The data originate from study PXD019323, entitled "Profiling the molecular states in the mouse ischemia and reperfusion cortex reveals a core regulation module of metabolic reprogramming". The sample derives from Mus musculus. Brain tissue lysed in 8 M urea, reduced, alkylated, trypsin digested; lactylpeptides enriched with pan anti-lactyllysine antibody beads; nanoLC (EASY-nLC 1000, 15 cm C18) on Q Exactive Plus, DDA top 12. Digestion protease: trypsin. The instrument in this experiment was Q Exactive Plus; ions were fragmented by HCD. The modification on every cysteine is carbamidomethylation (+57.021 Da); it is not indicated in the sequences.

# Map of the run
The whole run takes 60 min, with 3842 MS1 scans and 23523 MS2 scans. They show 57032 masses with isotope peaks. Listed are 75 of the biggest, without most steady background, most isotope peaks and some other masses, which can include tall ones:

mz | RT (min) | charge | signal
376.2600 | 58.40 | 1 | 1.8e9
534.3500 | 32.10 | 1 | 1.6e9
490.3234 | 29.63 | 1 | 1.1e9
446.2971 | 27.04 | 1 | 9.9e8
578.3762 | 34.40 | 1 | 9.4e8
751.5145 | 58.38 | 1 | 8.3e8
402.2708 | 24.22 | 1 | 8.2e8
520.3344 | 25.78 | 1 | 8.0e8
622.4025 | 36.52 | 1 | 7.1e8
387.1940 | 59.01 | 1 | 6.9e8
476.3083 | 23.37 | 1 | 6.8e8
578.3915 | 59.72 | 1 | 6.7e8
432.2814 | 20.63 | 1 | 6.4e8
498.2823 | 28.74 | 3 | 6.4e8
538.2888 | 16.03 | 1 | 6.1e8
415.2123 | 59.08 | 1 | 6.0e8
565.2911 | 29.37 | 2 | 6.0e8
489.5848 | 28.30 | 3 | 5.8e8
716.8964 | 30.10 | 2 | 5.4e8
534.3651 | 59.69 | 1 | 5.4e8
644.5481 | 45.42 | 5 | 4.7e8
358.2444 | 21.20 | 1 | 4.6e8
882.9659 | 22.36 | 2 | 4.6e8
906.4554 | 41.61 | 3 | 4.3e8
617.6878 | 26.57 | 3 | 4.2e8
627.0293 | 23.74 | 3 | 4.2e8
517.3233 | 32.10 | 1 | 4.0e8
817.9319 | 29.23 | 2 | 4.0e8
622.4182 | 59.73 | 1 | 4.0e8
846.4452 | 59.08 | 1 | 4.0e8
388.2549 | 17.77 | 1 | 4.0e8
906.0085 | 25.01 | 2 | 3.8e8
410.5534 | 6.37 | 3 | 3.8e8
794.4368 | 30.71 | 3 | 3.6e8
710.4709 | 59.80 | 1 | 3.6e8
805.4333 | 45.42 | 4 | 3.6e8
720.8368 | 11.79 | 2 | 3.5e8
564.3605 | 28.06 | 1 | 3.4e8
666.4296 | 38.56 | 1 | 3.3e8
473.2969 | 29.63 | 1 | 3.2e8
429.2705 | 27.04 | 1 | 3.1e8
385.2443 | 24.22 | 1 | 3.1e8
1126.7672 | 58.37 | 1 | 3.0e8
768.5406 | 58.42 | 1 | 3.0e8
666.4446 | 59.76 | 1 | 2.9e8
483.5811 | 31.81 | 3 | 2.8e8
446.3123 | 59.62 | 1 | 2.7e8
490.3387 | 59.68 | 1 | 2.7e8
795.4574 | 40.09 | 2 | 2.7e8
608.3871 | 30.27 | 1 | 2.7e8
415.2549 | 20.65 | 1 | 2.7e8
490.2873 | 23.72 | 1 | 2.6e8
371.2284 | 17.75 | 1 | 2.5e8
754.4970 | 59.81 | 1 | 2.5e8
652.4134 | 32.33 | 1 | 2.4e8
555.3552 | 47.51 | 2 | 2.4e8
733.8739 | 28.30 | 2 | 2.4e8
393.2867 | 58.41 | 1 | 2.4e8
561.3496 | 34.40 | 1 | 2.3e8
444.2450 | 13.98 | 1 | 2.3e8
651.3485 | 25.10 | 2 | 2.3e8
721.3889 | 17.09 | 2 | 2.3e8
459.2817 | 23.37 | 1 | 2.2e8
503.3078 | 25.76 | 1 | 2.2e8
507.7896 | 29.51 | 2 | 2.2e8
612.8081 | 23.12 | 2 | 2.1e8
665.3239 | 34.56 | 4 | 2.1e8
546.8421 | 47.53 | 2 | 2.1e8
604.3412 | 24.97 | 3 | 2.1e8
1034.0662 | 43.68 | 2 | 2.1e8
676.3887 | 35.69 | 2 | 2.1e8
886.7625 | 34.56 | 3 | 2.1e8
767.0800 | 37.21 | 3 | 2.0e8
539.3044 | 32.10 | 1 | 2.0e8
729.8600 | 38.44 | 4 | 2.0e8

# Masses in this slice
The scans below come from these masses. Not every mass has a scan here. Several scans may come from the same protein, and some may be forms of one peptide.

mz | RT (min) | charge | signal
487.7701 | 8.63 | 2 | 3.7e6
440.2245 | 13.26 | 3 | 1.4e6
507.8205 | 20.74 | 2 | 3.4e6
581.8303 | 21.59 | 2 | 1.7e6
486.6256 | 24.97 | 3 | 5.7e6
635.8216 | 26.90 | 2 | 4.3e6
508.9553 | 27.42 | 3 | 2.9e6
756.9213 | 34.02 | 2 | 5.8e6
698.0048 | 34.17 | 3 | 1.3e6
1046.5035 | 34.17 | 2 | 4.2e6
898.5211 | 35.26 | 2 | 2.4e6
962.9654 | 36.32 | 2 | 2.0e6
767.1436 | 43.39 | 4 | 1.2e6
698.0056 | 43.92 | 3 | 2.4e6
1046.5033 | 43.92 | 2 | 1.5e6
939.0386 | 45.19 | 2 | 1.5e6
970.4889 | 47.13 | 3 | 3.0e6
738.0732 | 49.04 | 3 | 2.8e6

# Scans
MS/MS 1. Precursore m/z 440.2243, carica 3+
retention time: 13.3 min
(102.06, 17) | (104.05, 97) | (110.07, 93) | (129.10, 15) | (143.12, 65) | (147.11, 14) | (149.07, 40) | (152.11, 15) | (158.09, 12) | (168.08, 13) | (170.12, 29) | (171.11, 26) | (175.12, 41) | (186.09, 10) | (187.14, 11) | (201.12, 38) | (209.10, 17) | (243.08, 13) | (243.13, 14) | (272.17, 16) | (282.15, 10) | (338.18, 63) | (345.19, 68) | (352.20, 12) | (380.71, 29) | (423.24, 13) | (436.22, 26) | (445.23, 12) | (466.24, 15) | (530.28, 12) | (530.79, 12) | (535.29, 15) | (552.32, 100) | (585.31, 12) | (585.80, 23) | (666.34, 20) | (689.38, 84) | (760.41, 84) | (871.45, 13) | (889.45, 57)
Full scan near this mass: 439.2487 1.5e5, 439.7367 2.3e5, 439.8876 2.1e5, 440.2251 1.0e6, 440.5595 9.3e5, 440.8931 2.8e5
Possible peptides:
1) MQGLEAHK(+86.04)YR (confidence 90%)
Annotation: 102.06 (immonium E); 104.05 (immonium M); 110.07 (immonium H); 143.12 (internal-GL-CO); 158.09 (y1-NH3); 171.11 (internal-GL); 175.12 (y1); 186.09 (internal-QG); 209.10 (internal-AH); 243.08 (b2-NH3); 243.13 (internal-LE); 338.18 (y2); 345.19 (y4++); 352.20 (internal-HK(+86.04)); 380.71 (y5++); 423.24 (internal-AHK(+86.04)); 436.22 (y6-H2O++); 445.23 (y6++); 530.28 (y8++); 530.79 (y8++ isotope); 535.29 (y3-NH3); 552.32 (y3); 585.31 (y9-H2O++); 585.80 (y9-NH3++); 689.38 (y4); 760.41 (y5); 871.45 (y6-H2O); 889.45 (y6)

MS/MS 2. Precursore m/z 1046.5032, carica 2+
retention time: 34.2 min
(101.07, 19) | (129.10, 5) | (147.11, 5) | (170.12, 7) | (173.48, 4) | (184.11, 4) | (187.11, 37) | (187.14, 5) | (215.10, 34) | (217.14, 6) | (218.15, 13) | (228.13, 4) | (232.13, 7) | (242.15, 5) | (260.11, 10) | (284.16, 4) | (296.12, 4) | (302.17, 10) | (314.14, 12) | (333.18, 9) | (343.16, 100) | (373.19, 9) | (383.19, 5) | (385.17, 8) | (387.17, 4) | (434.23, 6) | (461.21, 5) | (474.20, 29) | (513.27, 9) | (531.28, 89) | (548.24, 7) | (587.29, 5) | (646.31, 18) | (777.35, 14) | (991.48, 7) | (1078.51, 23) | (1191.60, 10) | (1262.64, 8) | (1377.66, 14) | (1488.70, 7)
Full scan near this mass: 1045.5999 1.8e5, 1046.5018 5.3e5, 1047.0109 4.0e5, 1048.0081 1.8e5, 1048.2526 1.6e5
Possible peptides:
1) DVQMLQDAISK(+86.04)MDPTDAK (confidence 90%)
Annotation: 101.07 (immonium Q); 129.10 (y1-H2O); 147.11 (y1); 187.11 (a2); 215.10 (b2); 218.15 (y2); 228.13 (internal-VQ); 242.15 (internal-LQ); 260.11 (internal-QM); 284.16 (internal-SK(+86.04)-H2O); 296.12 (internal-DPT-H2O); 302.17 (internal-SK(+86.04)); 314.14 (internal-DPT); 333.18 (y3); 343.16 (b3); 373.19 (internal-QML); 385.17 (internal-PTDA); 434.23 (y4); 461.21 (internal-K(+86.04)MD); 474.20 (b4); 513.27 (y5-H2O); 531.28 (y5); 548.24 (internal-SK(+86.04)MD); 587.29 (b5); 646.31 (y6); 777.35 (y7); 991.48 (y8); 1078.51 (y9); 1191.60 (y10); 1262.64 (y11); 1377.66 (y12); 1488.70 (y13-NH3)

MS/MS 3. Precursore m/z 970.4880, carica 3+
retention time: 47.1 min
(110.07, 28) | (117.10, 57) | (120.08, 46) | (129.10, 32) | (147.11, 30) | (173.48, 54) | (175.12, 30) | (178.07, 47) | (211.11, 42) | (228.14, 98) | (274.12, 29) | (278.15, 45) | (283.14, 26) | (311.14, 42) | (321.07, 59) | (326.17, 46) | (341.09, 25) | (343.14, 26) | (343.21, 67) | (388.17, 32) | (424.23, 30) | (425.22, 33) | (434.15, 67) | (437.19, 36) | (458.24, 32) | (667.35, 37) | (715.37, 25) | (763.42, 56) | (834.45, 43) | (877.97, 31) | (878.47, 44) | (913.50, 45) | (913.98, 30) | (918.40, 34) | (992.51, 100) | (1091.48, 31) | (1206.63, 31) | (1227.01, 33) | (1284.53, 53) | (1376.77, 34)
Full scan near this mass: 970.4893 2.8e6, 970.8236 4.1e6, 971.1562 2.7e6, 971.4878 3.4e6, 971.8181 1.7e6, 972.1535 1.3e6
Possible peptides:
1) VQCCLYFIAPSGHGLK(+86.04)PLDIEFMK (confidence 40%)
2) none of these (confidence 60%)
Annotation: 110.07 (immonium H); 120.08 (immonium F); 129.10 (y1-H2O); 147.11 (y1); 211.11 (b2-NH3); 228.14 (b2); 278.15 (y2); 326.17 (internal-PLD); 388.17 (b3); 424.23 (internal-LYF); 425.22 (y3); 434.15 (internal-CCL); 437.19 (internal-CLY); 667.35 (y5); 715.37 (internal-PLDIEF); 877.97 (y15++); 878.47 (y15++ isotope); 992.51 (y8); 1206.63 (y9); 1376.77 (y11)

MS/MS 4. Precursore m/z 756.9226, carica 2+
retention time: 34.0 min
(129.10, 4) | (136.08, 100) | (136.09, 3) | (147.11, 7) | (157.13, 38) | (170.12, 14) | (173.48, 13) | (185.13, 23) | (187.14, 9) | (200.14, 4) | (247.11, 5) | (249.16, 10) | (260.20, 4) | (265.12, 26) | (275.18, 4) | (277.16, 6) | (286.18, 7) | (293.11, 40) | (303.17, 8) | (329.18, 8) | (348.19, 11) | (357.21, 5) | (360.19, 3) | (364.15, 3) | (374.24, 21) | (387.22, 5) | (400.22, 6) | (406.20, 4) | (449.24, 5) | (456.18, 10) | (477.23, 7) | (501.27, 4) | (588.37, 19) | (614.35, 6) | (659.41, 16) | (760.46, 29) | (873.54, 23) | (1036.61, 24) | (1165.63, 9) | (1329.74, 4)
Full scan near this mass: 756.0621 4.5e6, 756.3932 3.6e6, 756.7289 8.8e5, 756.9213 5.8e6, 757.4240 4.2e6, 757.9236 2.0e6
Possible peptides:
1) ALYEYLTAK(+86.04)NLK (confidence 90%)
Annotation: 129.10 (y1-H2O); 136.08 (immonium Y); 147.11 (y1); 157.13 (a2); 185.13 (b2); 249.16 (internal-LY-CO); 260.20 (y2); 265.12 (internal-YE-CO); 277.16 (internal-LY); 286.18 (internal-AK(+86.04)); 293.11 (internal-YE); 329.18 (internal-K(+86.04)N); 348.19 (b3); 357.21 (y3-NH3); 374.24 (y3); 387.22 (internal-TAK(+86.04)); 400.22 (internal-AK(+86.04)N); 406.20 (internal-LYE); 449.24 (a4); 456.18 (internal-YEY); 477.23 (b4); 501.27 (internal-TAK(+86.04)N); 588.37 (y4); 659.41 (y5); 760.46 (y6); 873.54 (y7); 1036.61 (y8)

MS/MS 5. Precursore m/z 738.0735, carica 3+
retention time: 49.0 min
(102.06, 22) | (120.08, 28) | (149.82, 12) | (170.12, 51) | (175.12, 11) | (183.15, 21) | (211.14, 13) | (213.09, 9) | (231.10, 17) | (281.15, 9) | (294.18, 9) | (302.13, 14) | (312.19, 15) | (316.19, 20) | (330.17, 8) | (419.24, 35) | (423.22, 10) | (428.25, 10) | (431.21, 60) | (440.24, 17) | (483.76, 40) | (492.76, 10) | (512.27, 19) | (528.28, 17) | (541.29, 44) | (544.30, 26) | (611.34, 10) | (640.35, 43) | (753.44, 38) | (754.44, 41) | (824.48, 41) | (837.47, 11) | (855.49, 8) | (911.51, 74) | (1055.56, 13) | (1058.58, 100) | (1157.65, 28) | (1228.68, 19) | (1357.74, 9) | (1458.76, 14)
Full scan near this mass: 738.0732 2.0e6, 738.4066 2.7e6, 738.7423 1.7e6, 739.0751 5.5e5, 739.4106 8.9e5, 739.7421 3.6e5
Possible peptides:
1) TK(+86.04)DLPITEAVFSALVTGHAR (confidence 80%)
2) none of these (confidence 20%)
Annotation: 102.06 (immonium E); 120.08 (immonium F); 175.12 (y1); 183.15 (internal-LP-CO); 211.14 (internal-LP); 213.09 (internal-TE-H2O); 231.10 (internal-TE); 294.18 (internal-PIT-H2O); 302.13 (internal-TEA); 312.19 (internal-PIT); 316.19 (b2); 330.17 (internal-K(+86.04)D); 419.24 (b7-H2O++); 428.25 (b7++); 431.21 (b3); 440.24 (y4); 483.76 (b8-H2O++); 492.76 (b8++); 512.27 (internal-PITEA); 528.28 (b9++); 541.29 (y5); 544.30 (b4); 611.34 (internal-PITEAV); 640.35 (y6); 753.44 (y7); 754.44 (b6); 824.48 (y8); 837.47 (b7-H2O); 855.49 (b7); 911.51 (y9); 1055.56 (b9); 1058.58 (y10); 1157.65 (y11); 1228.68 (y12)

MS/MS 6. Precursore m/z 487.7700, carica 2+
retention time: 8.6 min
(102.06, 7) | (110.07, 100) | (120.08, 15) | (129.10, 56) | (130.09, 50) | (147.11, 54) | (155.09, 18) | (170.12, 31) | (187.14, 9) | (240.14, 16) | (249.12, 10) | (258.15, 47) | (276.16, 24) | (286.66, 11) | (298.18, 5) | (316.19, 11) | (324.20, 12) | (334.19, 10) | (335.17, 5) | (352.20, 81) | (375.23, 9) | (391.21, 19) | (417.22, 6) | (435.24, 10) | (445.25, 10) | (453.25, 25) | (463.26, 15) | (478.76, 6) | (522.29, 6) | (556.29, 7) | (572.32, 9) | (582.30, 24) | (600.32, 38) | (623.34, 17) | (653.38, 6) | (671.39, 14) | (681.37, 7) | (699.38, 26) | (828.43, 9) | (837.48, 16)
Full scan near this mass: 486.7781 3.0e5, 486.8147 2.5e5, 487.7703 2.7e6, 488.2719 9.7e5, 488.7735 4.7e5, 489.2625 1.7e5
Possible peptides:
1) HK(+86.04)TFVEK (confidence 90%)
Annotation: 102.06 (immonium E); 110.07 (immonium H); 120.08 (immonium F); 129.10 (y1-H2O); 130.09 (y1-NH3); 147.11 (y1); 249.12 (internal-TF); 258.15 (y2-H2O); 276.16 (y2); 298.18 (internal-K(+86.04)T-H2O); 316.19 (internal-K(+86.04)T); 324.20 (a2); 334.19 (b2-H2O); 335.17 (b2-NH3); 352.20 (b2); 375.23 (y3); 435.24 (b3-H2O); 445.25 (internal-K(+86.04)TF-H2O); 453.25 (b3); 463.26 (internal-K(+86.04)TF); 478.76 (prec-H2O++); 522.29 (y4); 572.32 (a4); 582.30 (b4-H2O); 600.32 (b4); 623.34 (y5); 671.39 (a5); 681.37 (b5-H2O); 699.38 (b5); 828.43 (b6); 837.48 (y6)

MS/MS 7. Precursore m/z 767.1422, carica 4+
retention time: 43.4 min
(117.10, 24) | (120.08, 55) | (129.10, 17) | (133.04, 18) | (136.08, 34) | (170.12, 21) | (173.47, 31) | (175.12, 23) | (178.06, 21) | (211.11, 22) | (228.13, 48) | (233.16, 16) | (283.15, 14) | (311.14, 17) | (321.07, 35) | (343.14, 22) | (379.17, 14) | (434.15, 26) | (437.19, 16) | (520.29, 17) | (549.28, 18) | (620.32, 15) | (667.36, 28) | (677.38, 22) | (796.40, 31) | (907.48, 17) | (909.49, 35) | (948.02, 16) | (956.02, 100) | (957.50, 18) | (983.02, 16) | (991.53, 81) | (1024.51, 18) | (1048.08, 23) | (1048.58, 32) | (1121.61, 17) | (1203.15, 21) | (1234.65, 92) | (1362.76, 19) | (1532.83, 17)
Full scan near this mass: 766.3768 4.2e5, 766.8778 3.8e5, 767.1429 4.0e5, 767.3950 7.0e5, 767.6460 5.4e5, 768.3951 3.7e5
Possible peptides:
1) VQCCLYFIAPSGHGLKPLDIEFMK(+86.04)R (confidence 90%)
Annotation: 120.08 (immonium F); 133.04 (immonium C(cam)); 136.08 (immonium Y); 175.12 (y1); 211.11 (b2-NH3); 228.13 (b2); 283.15 (internal-YF-CO); 311.14 (internal-YF); 321.07 (internal-CC); 379.17 (internal-PSGH); 434.15 (internal-CCL); 520.29 (y3); 549.28 (internal-PSGHGL); 667.36 (y4); 796.40 (y5); 907.48 (y15++); 909.49 (y6); 956.02 (y16++); 983.02 (y17-NH3++); 991.53 (y17++); 1024.51 (y7); 1048.08 (y18++); 1048.58 (y18++ isotope); 1121.61 (y19++); 1203.15 (y20++); 1234.65 (y9); 1362.76 (y10)

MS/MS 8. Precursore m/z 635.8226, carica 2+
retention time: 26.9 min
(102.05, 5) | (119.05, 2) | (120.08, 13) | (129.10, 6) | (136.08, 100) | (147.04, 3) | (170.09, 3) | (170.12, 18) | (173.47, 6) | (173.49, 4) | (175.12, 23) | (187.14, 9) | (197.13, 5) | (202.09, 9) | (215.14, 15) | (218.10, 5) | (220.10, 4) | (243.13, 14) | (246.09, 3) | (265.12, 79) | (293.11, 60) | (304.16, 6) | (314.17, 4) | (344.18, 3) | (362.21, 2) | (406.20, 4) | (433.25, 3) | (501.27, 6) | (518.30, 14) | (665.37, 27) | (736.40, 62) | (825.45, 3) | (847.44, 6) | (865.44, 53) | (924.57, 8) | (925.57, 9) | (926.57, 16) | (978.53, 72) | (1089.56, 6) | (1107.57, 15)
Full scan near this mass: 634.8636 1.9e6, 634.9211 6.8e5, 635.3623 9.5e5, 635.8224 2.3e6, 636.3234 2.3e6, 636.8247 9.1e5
Possible peptides:
1) YELEAFK(+86.04)ER (confidence 90%)
Annotation: 102.05 (immonium E); 120.08 (immonium F); 136.08 (immonium Y); 175.12 (y1); 215.14 (internal-EL-CO); 243.13 (internal-EL); 265.12 (a2); 293.11 (b2); 304.16 (y2); 314.17 (internal-LEA); 344.18 (internal-K(+86.04)E); 362.21 (internal-FK(+86.04)); 406.20 (b3); 433.25 (internal-AFK(+86.04)); 501.27 (y3-NH3); 518.30 (y3); 665.37 (y4); 736.40 (y5); 847.44 (y6-H2O); 865.44 (y6); 978.53 (y7); 1089.56 (y8-H2O); 1107.57 (y8)

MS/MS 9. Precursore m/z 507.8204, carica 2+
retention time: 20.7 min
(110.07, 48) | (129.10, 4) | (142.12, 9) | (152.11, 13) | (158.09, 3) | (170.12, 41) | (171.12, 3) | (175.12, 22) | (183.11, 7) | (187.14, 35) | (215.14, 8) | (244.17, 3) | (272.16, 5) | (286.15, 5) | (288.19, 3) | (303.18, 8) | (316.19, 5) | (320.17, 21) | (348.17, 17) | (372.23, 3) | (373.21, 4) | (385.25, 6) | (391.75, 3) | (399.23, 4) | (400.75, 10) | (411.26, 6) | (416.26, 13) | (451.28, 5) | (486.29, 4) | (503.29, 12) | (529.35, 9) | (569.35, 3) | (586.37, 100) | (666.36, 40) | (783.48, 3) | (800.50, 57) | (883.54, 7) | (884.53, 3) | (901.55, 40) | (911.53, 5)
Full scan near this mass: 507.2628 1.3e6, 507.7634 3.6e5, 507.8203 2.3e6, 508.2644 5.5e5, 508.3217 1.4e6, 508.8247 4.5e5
Possible peptides:
1) ITK(+86.04)GLLQR (confidence 90%)
Annotation: 158.09 (y1-NH3); 175.12 (y1); 187.14 (a2); 215.14 (b2); 244.17 (internal-K(+86.04)G-CO); 272.16 (internal-K(+86.04)G); 286.15 (y2-NH3); 288.19 (internal-TK(+86.04)-CO); 303.18 (y2); 316.19 (internal-TK(+86.04)); 373.21 (internal-TK(+86.04)G); 385.25 (internal-K(+86.04)GL); 399.23 (y3-NH3); 400.75 (y6++); 411.26 (b3-H2O); 416.26 (y3); 451.28 (y7++); 529.35 (y4); 569.35 (y5-NH3); 586.37 (y5); 783.48 (y6-NH3); 800.50 (y6); 883.54 (y7-H2O); 884.53 (y7-NH3); 901.55 (y7)

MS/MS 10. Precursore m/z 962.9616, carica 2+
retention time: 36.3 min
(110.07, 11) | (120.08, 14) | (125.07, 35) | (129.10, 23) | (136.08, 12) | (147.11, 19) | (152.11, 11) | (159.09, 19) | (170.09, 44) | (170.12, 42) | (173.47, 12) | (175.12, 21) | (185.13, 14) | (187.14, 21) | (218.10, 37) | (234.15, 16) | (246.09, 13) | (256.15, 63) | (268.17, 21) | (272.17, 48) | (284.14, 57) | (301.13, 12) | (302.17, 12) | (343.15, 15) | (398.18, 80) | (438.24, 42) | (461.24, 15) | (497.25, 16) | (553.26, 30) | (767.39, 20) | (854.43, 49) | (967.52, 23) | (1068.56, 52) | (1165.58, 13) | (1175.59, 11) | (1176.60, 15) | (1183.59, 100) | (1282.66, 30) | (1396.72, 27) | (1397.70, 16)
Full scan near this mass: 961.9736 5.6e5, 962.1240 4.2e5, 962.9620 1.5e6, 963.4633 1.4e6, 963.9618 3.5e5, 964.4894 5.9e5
Possible peptides:
1) NMPWNVDTLSK(+86.04)DGFSK (confidence 90%)
Annotation: 120.08 (immonium F); 129.10 (y1-H2O); 147.11 (y1); 159.09 (immonium W); 218.10 (a2); 234.15 (y2); 246.09 (b2); 301.13 (internal-WN); 302.17 (internal-SK(+86.04)); 343.15 (b3); 398.18 (internal-PWN); 438.24 (y4); 497.25 (internal-PWNV); 553.26 (y5); 767.39 (y6); 854.43 (y7); 967.52 (y8); 1068.56 (y9); 1165.58 (y10-H2O); 1183.59 (y10); 1282.66 (y11); 1396.72 (y12)

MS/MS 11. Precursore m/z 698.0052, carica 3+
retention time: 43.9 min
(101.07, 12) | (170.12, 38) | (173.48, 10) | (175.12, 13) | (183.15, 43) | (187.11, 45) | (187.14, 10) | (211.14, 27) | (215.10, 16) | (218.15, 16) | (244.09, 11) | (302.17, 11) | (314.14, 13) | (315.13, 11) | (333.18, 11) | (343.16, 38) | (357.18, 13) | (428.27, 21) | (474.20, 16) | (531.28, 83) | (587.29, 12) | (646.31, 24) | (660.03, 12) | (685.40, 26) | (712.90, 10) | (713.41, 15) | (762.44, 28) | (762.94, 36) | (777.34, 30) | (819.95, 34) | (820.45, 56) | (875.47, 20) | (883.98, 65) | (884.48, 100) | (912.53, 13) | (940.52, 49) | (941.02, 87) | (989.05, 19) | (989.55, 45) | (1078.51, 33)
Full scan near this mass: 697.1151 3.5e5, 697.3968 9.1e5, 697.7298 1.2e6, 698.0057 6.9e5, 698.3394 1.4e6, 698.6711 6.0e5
The same neutral mass as scan 2, in a different charge state, but 10 min later. Recurring here: that scan's b4, b5, y2, y3, y5, y6, y7 and y9.
Possible peptides:
1) DVQMLQDAISK(+86.04)MDPTDAK (confidence 90%)
Annotation: 101.07 (immonium Q); 187.11 (a2); 215.10 (b2); 218.15 (y2); 314.14 (internal-DPT); 315.13 (internal-QDA); 333.18 (y3); 343.16 (b3); 357.18 (internal-LQD); 474.20 (b4); 531.28 (y5); 587.29 (b5); 646.31 (y6); 777.34 (y7); 1078.51 (y9)

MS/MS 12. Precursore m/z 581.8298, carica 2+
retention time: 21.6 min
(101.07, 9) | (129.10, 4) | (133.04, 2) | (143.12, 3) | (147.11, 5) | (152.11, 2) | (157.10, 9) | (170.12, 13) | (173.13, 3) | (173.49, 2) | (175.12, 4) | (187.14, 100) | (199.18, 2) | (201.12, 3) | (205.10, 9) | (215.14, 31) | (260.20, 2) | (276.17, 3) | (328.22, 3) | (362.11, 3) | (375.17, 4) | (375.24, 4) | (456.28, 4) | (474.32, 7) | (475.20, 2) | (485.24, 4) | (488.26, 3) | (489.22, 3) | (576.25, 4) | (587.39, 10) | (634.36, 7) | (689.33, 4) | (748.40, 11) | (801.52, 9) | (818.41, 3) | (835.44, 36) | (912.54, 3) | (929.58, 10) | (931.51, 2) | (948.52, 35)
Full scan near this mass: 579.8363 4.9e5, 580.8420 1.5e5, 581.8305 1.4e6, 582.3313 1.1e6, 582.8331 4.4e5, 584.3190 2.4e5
Possible peptides:
1) TLLSNCK(+86.04)LK (confidence 90%)
Annotation: 129.10 (y1-H2O); 133.04 (immonium C(cam)); 147.11 (y1); 173.13 (internal-LS-CO); 187.14 (a2); 201.12 (internal-LS); 215.14 (b2); 260.20 (y2); 328.22 (b3); 362.11 (internal-SNC); 375.17 (internal-CK(+86.04)); 475.20 (internal-LSNC); 488.26 (internal-CK(+86.04)L); 489.22 (internal-NCK(+86.04)); 576.25 (internal-SNCK(+86.04)); 634.36 (y4); 689.33 (b6); 748.40 (y5); 818.41 (y6-NH3); 835.44 (y6); 948.52 (y7)

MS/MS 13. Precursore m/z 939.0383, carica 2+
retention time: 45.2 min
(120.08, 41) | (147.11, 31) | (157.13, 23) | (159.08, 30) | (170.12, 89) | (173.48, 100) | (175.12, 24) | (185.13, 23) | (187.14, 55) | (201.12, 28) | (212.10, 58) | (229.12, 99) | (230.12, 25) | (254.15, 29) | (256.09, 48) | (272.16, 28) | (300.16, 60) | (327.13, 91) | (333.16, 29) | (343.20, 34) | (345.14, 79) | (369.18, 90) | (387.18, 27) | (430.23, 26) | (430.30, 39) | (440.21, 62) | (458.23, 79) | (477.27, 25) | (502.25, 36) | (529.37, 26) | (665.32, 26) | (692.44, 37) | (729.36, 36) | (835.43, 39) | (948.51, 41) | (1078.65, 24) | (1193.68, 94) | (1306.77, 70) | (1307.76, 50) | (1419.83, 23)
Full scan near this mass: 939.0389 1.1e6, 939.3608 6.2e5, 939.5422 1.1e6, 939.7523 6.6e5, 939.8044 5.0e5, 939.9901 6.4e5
Possible peptides:
1) LDASAILDTAK(+86.04)YVALVK (confidence 90%)
Annotation: 147.11 (y1); 157.13 (internal-AI-CO); 159.08 (internal-AS); 185.13 (internal-AI); 201.12 (a2); 229.12 (b2); 272.16 (a3); 300.16 (b3); 343.20 (internal-ASAI); 345.14 (internal-DASA); 369.18 (b4-H2O); 387.18 (b4); 430.23 (a5); 430.30 (y4); 440.21 (b5-H2O); 458.23 (b5); 477.27 (internal-K(+86.04)YV); 502.25 (internal-DTAK(+86.04)); 529.37 (y5); 692.44 (y6); 1078.65 (y9); 1193.68 (y10); 1306.77 (y11); 1419.83 (y12)

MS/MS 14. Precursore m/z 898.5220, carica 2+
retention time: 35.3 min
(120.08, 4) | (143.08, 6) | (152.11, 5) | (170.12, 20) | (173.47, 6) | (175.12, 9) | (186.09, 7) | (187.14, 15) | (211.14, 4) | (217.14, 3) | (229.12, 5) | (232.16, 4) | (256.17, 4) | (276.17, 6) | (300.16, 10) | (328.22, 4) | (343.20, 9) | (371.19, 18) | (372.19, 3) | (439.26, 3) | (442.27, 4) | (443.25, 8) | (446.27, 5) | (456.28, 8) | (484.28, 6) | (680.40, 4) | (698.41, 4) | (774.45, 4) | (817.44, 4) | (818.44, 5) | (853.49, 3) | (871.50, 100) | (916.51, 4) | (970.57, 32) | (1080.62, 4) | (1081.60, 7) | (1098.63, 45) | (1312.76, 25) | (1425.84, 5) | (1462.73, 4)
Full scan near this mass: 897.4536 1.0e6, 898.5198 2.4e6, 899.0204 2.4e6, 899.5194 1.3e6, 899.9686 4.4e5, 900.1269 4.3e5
Possible peptides:
1) AALDLK(+86.04)QVPSQIAVTR (confidence 90%)
Annotation: 143.08 (b2); 175.12 (y1); 229.12 (internal-LD); 256.17 (b3); 276.17 (y2); 300.16 (internal-ALD); 328.22 (internal-LK(+86.04)); 343.20 (a4); 371.19 (b4); 442.27 (internal-K(+86.04)QV); 443.25 (internal-DLK(+86.04)); 446.27 (y4); 456.28 (a5); 484.28 (b5); 680.40 (b6-H2O); 698.41 (b6); 774.45 (y7); 853.49 (y8-H2O); 871.50 (y8); 970.57 (y9); 1080.62 (y10-H2O); 1081.60 (y10-NH3); 1098.63 (y10); 1312.76 (y11); 1425.84 (y12)

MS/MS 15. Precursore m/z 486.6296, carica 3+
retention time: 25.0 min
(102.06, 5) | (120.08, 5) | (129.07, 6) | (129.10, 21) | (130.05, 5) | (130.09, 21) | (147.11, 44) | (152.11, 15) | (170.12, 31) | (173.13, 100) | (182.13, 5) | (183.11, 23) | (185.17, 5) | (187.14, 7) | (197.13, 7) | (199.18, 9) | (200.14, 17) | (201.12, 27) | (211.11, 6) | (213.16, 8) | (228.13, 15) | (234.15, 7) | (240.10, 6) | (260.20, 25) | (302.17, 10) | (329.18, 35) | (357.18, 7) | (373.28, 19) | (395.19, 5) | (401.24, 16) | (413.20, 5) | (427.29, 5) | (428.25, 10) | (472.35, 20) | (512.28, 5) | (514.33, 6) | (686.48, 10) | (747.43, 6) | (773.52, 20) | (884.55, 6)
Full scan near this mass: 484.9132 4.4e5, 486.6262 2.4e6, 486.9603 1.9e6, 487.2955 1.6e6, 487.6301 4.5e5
Possible peptides:
1) TVQVEQSK(+86.04)VLIK (confidence 90%)
Annotation: 102.06 (immonium E); 129.10 (y1-H2O); 130.09 (y1-NH3); 147.11 (y1); 173.13 (a2); 183.11 (b2-H2O); 185.17 (internal-VL-CO); 187.14 (y3++); 200.14 (internal-VQ-CO); 201.12 (b2); 213.16 (internal-VL); 228.13 (internal-VQ); 260.20 (y2); 302.17 (internal-SK(+86.04)); 329.18 (b3); 357.18 (internal-QVE); 373.28 (y3); 401.24 (internal-SK(+86.04)V); 427.29 (internal-K(+86.04)VL); 428.25 (b4); 472.35 (y4); 514.33 (internal-SK(+86.04)VL); 686.48 (y5); 773.52 (y6); 884.55 (y7-NH3)

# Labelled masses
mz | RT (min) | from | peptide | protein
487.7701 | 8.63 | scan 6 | HK(+86.04)TFVEK | Cdc37
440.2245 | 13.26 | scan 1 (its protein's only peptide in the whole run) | MQGLEAHK(+86.04)YR | Slc25a1 (rests on one peptide)
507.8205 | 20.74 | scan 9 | ITK(+86.04)GLLQR | Lrpprc
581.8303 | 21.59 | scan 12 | TLLSNCK(+86.04)LK | Lrpprc
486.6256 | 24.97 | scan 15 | TVQVEQSK(+86.04)VLIK | Septin7
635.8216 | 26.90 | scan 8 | YELEAFK(+86.04)ER | Cdc37
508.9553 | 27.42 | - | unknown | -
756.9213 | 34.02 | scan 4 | ALYEYLTAK(+86.04)NLK | Lrpprc
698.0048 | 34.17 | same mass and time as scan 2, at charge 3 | DVQMLQDAISK(+86.04)MDPTDAK | Cdc37
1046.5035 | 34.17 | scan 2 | DVQMLQDAISK(+86.04)MDPTDAK | Cdc37
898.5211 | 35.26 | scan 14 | AALDLK(+86.04)QVPSQIAVTR | Lrpprc
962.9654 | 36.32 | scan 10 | NMPWNVDTLSK(+86.04)DGFSK | Cdc37
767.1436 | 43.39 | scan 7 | VQCCLYFIAPSGHGLKPLDIEFMK(+86.04)R | Septin7
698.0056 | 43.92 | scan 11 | DVQMLQDAISK(+86.04)MDPTDAK | Cdc37
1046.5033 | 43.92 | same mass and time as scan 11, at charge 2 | DVQMLQDAISK(+86.04)MDPTDAK | Cdc37
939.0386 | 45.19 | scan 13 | LDASAILDTAK(+86.04)YVALVK | Lrpprc
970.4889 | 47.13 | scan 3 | VQCCLYFIAPSGHGLK(+86.04)PLDIEFMK (only a guess) | Septin7, if the peptide is right
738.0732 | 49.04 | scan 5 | TK(+86.04)DLPITEAVFSALVTGHAR (uncertain) | Lrpprc, if the peptide is right

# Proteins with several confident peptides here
- Scans 2, 6, 8, 10 and 11: 4 peptides of Hsp90 co-chaperone Cdc37 (Cdc37, Q61081). These scans cover residues 112-127, 149-155, 255-263 and 314-331 of its 379 residues.
- Scans 4, 9, 12, 13 and 14: 5 peptides of Leucine-rich PPR motif-containing protein, mitochondrial (Lrpprc, Q6PB66). These scans cover residues 99-106, 739-755, 1037-1045, 1128-1143 and 1337-1348 of its 1392 residues. Scan 5 may belong here too.
- Scans 7 and 15: 2 peptides of Septin-7 (Septin7, O55131). These scans cover residues 89-100 and 157-181 of its 436 residues. Scan 3 may belong here too.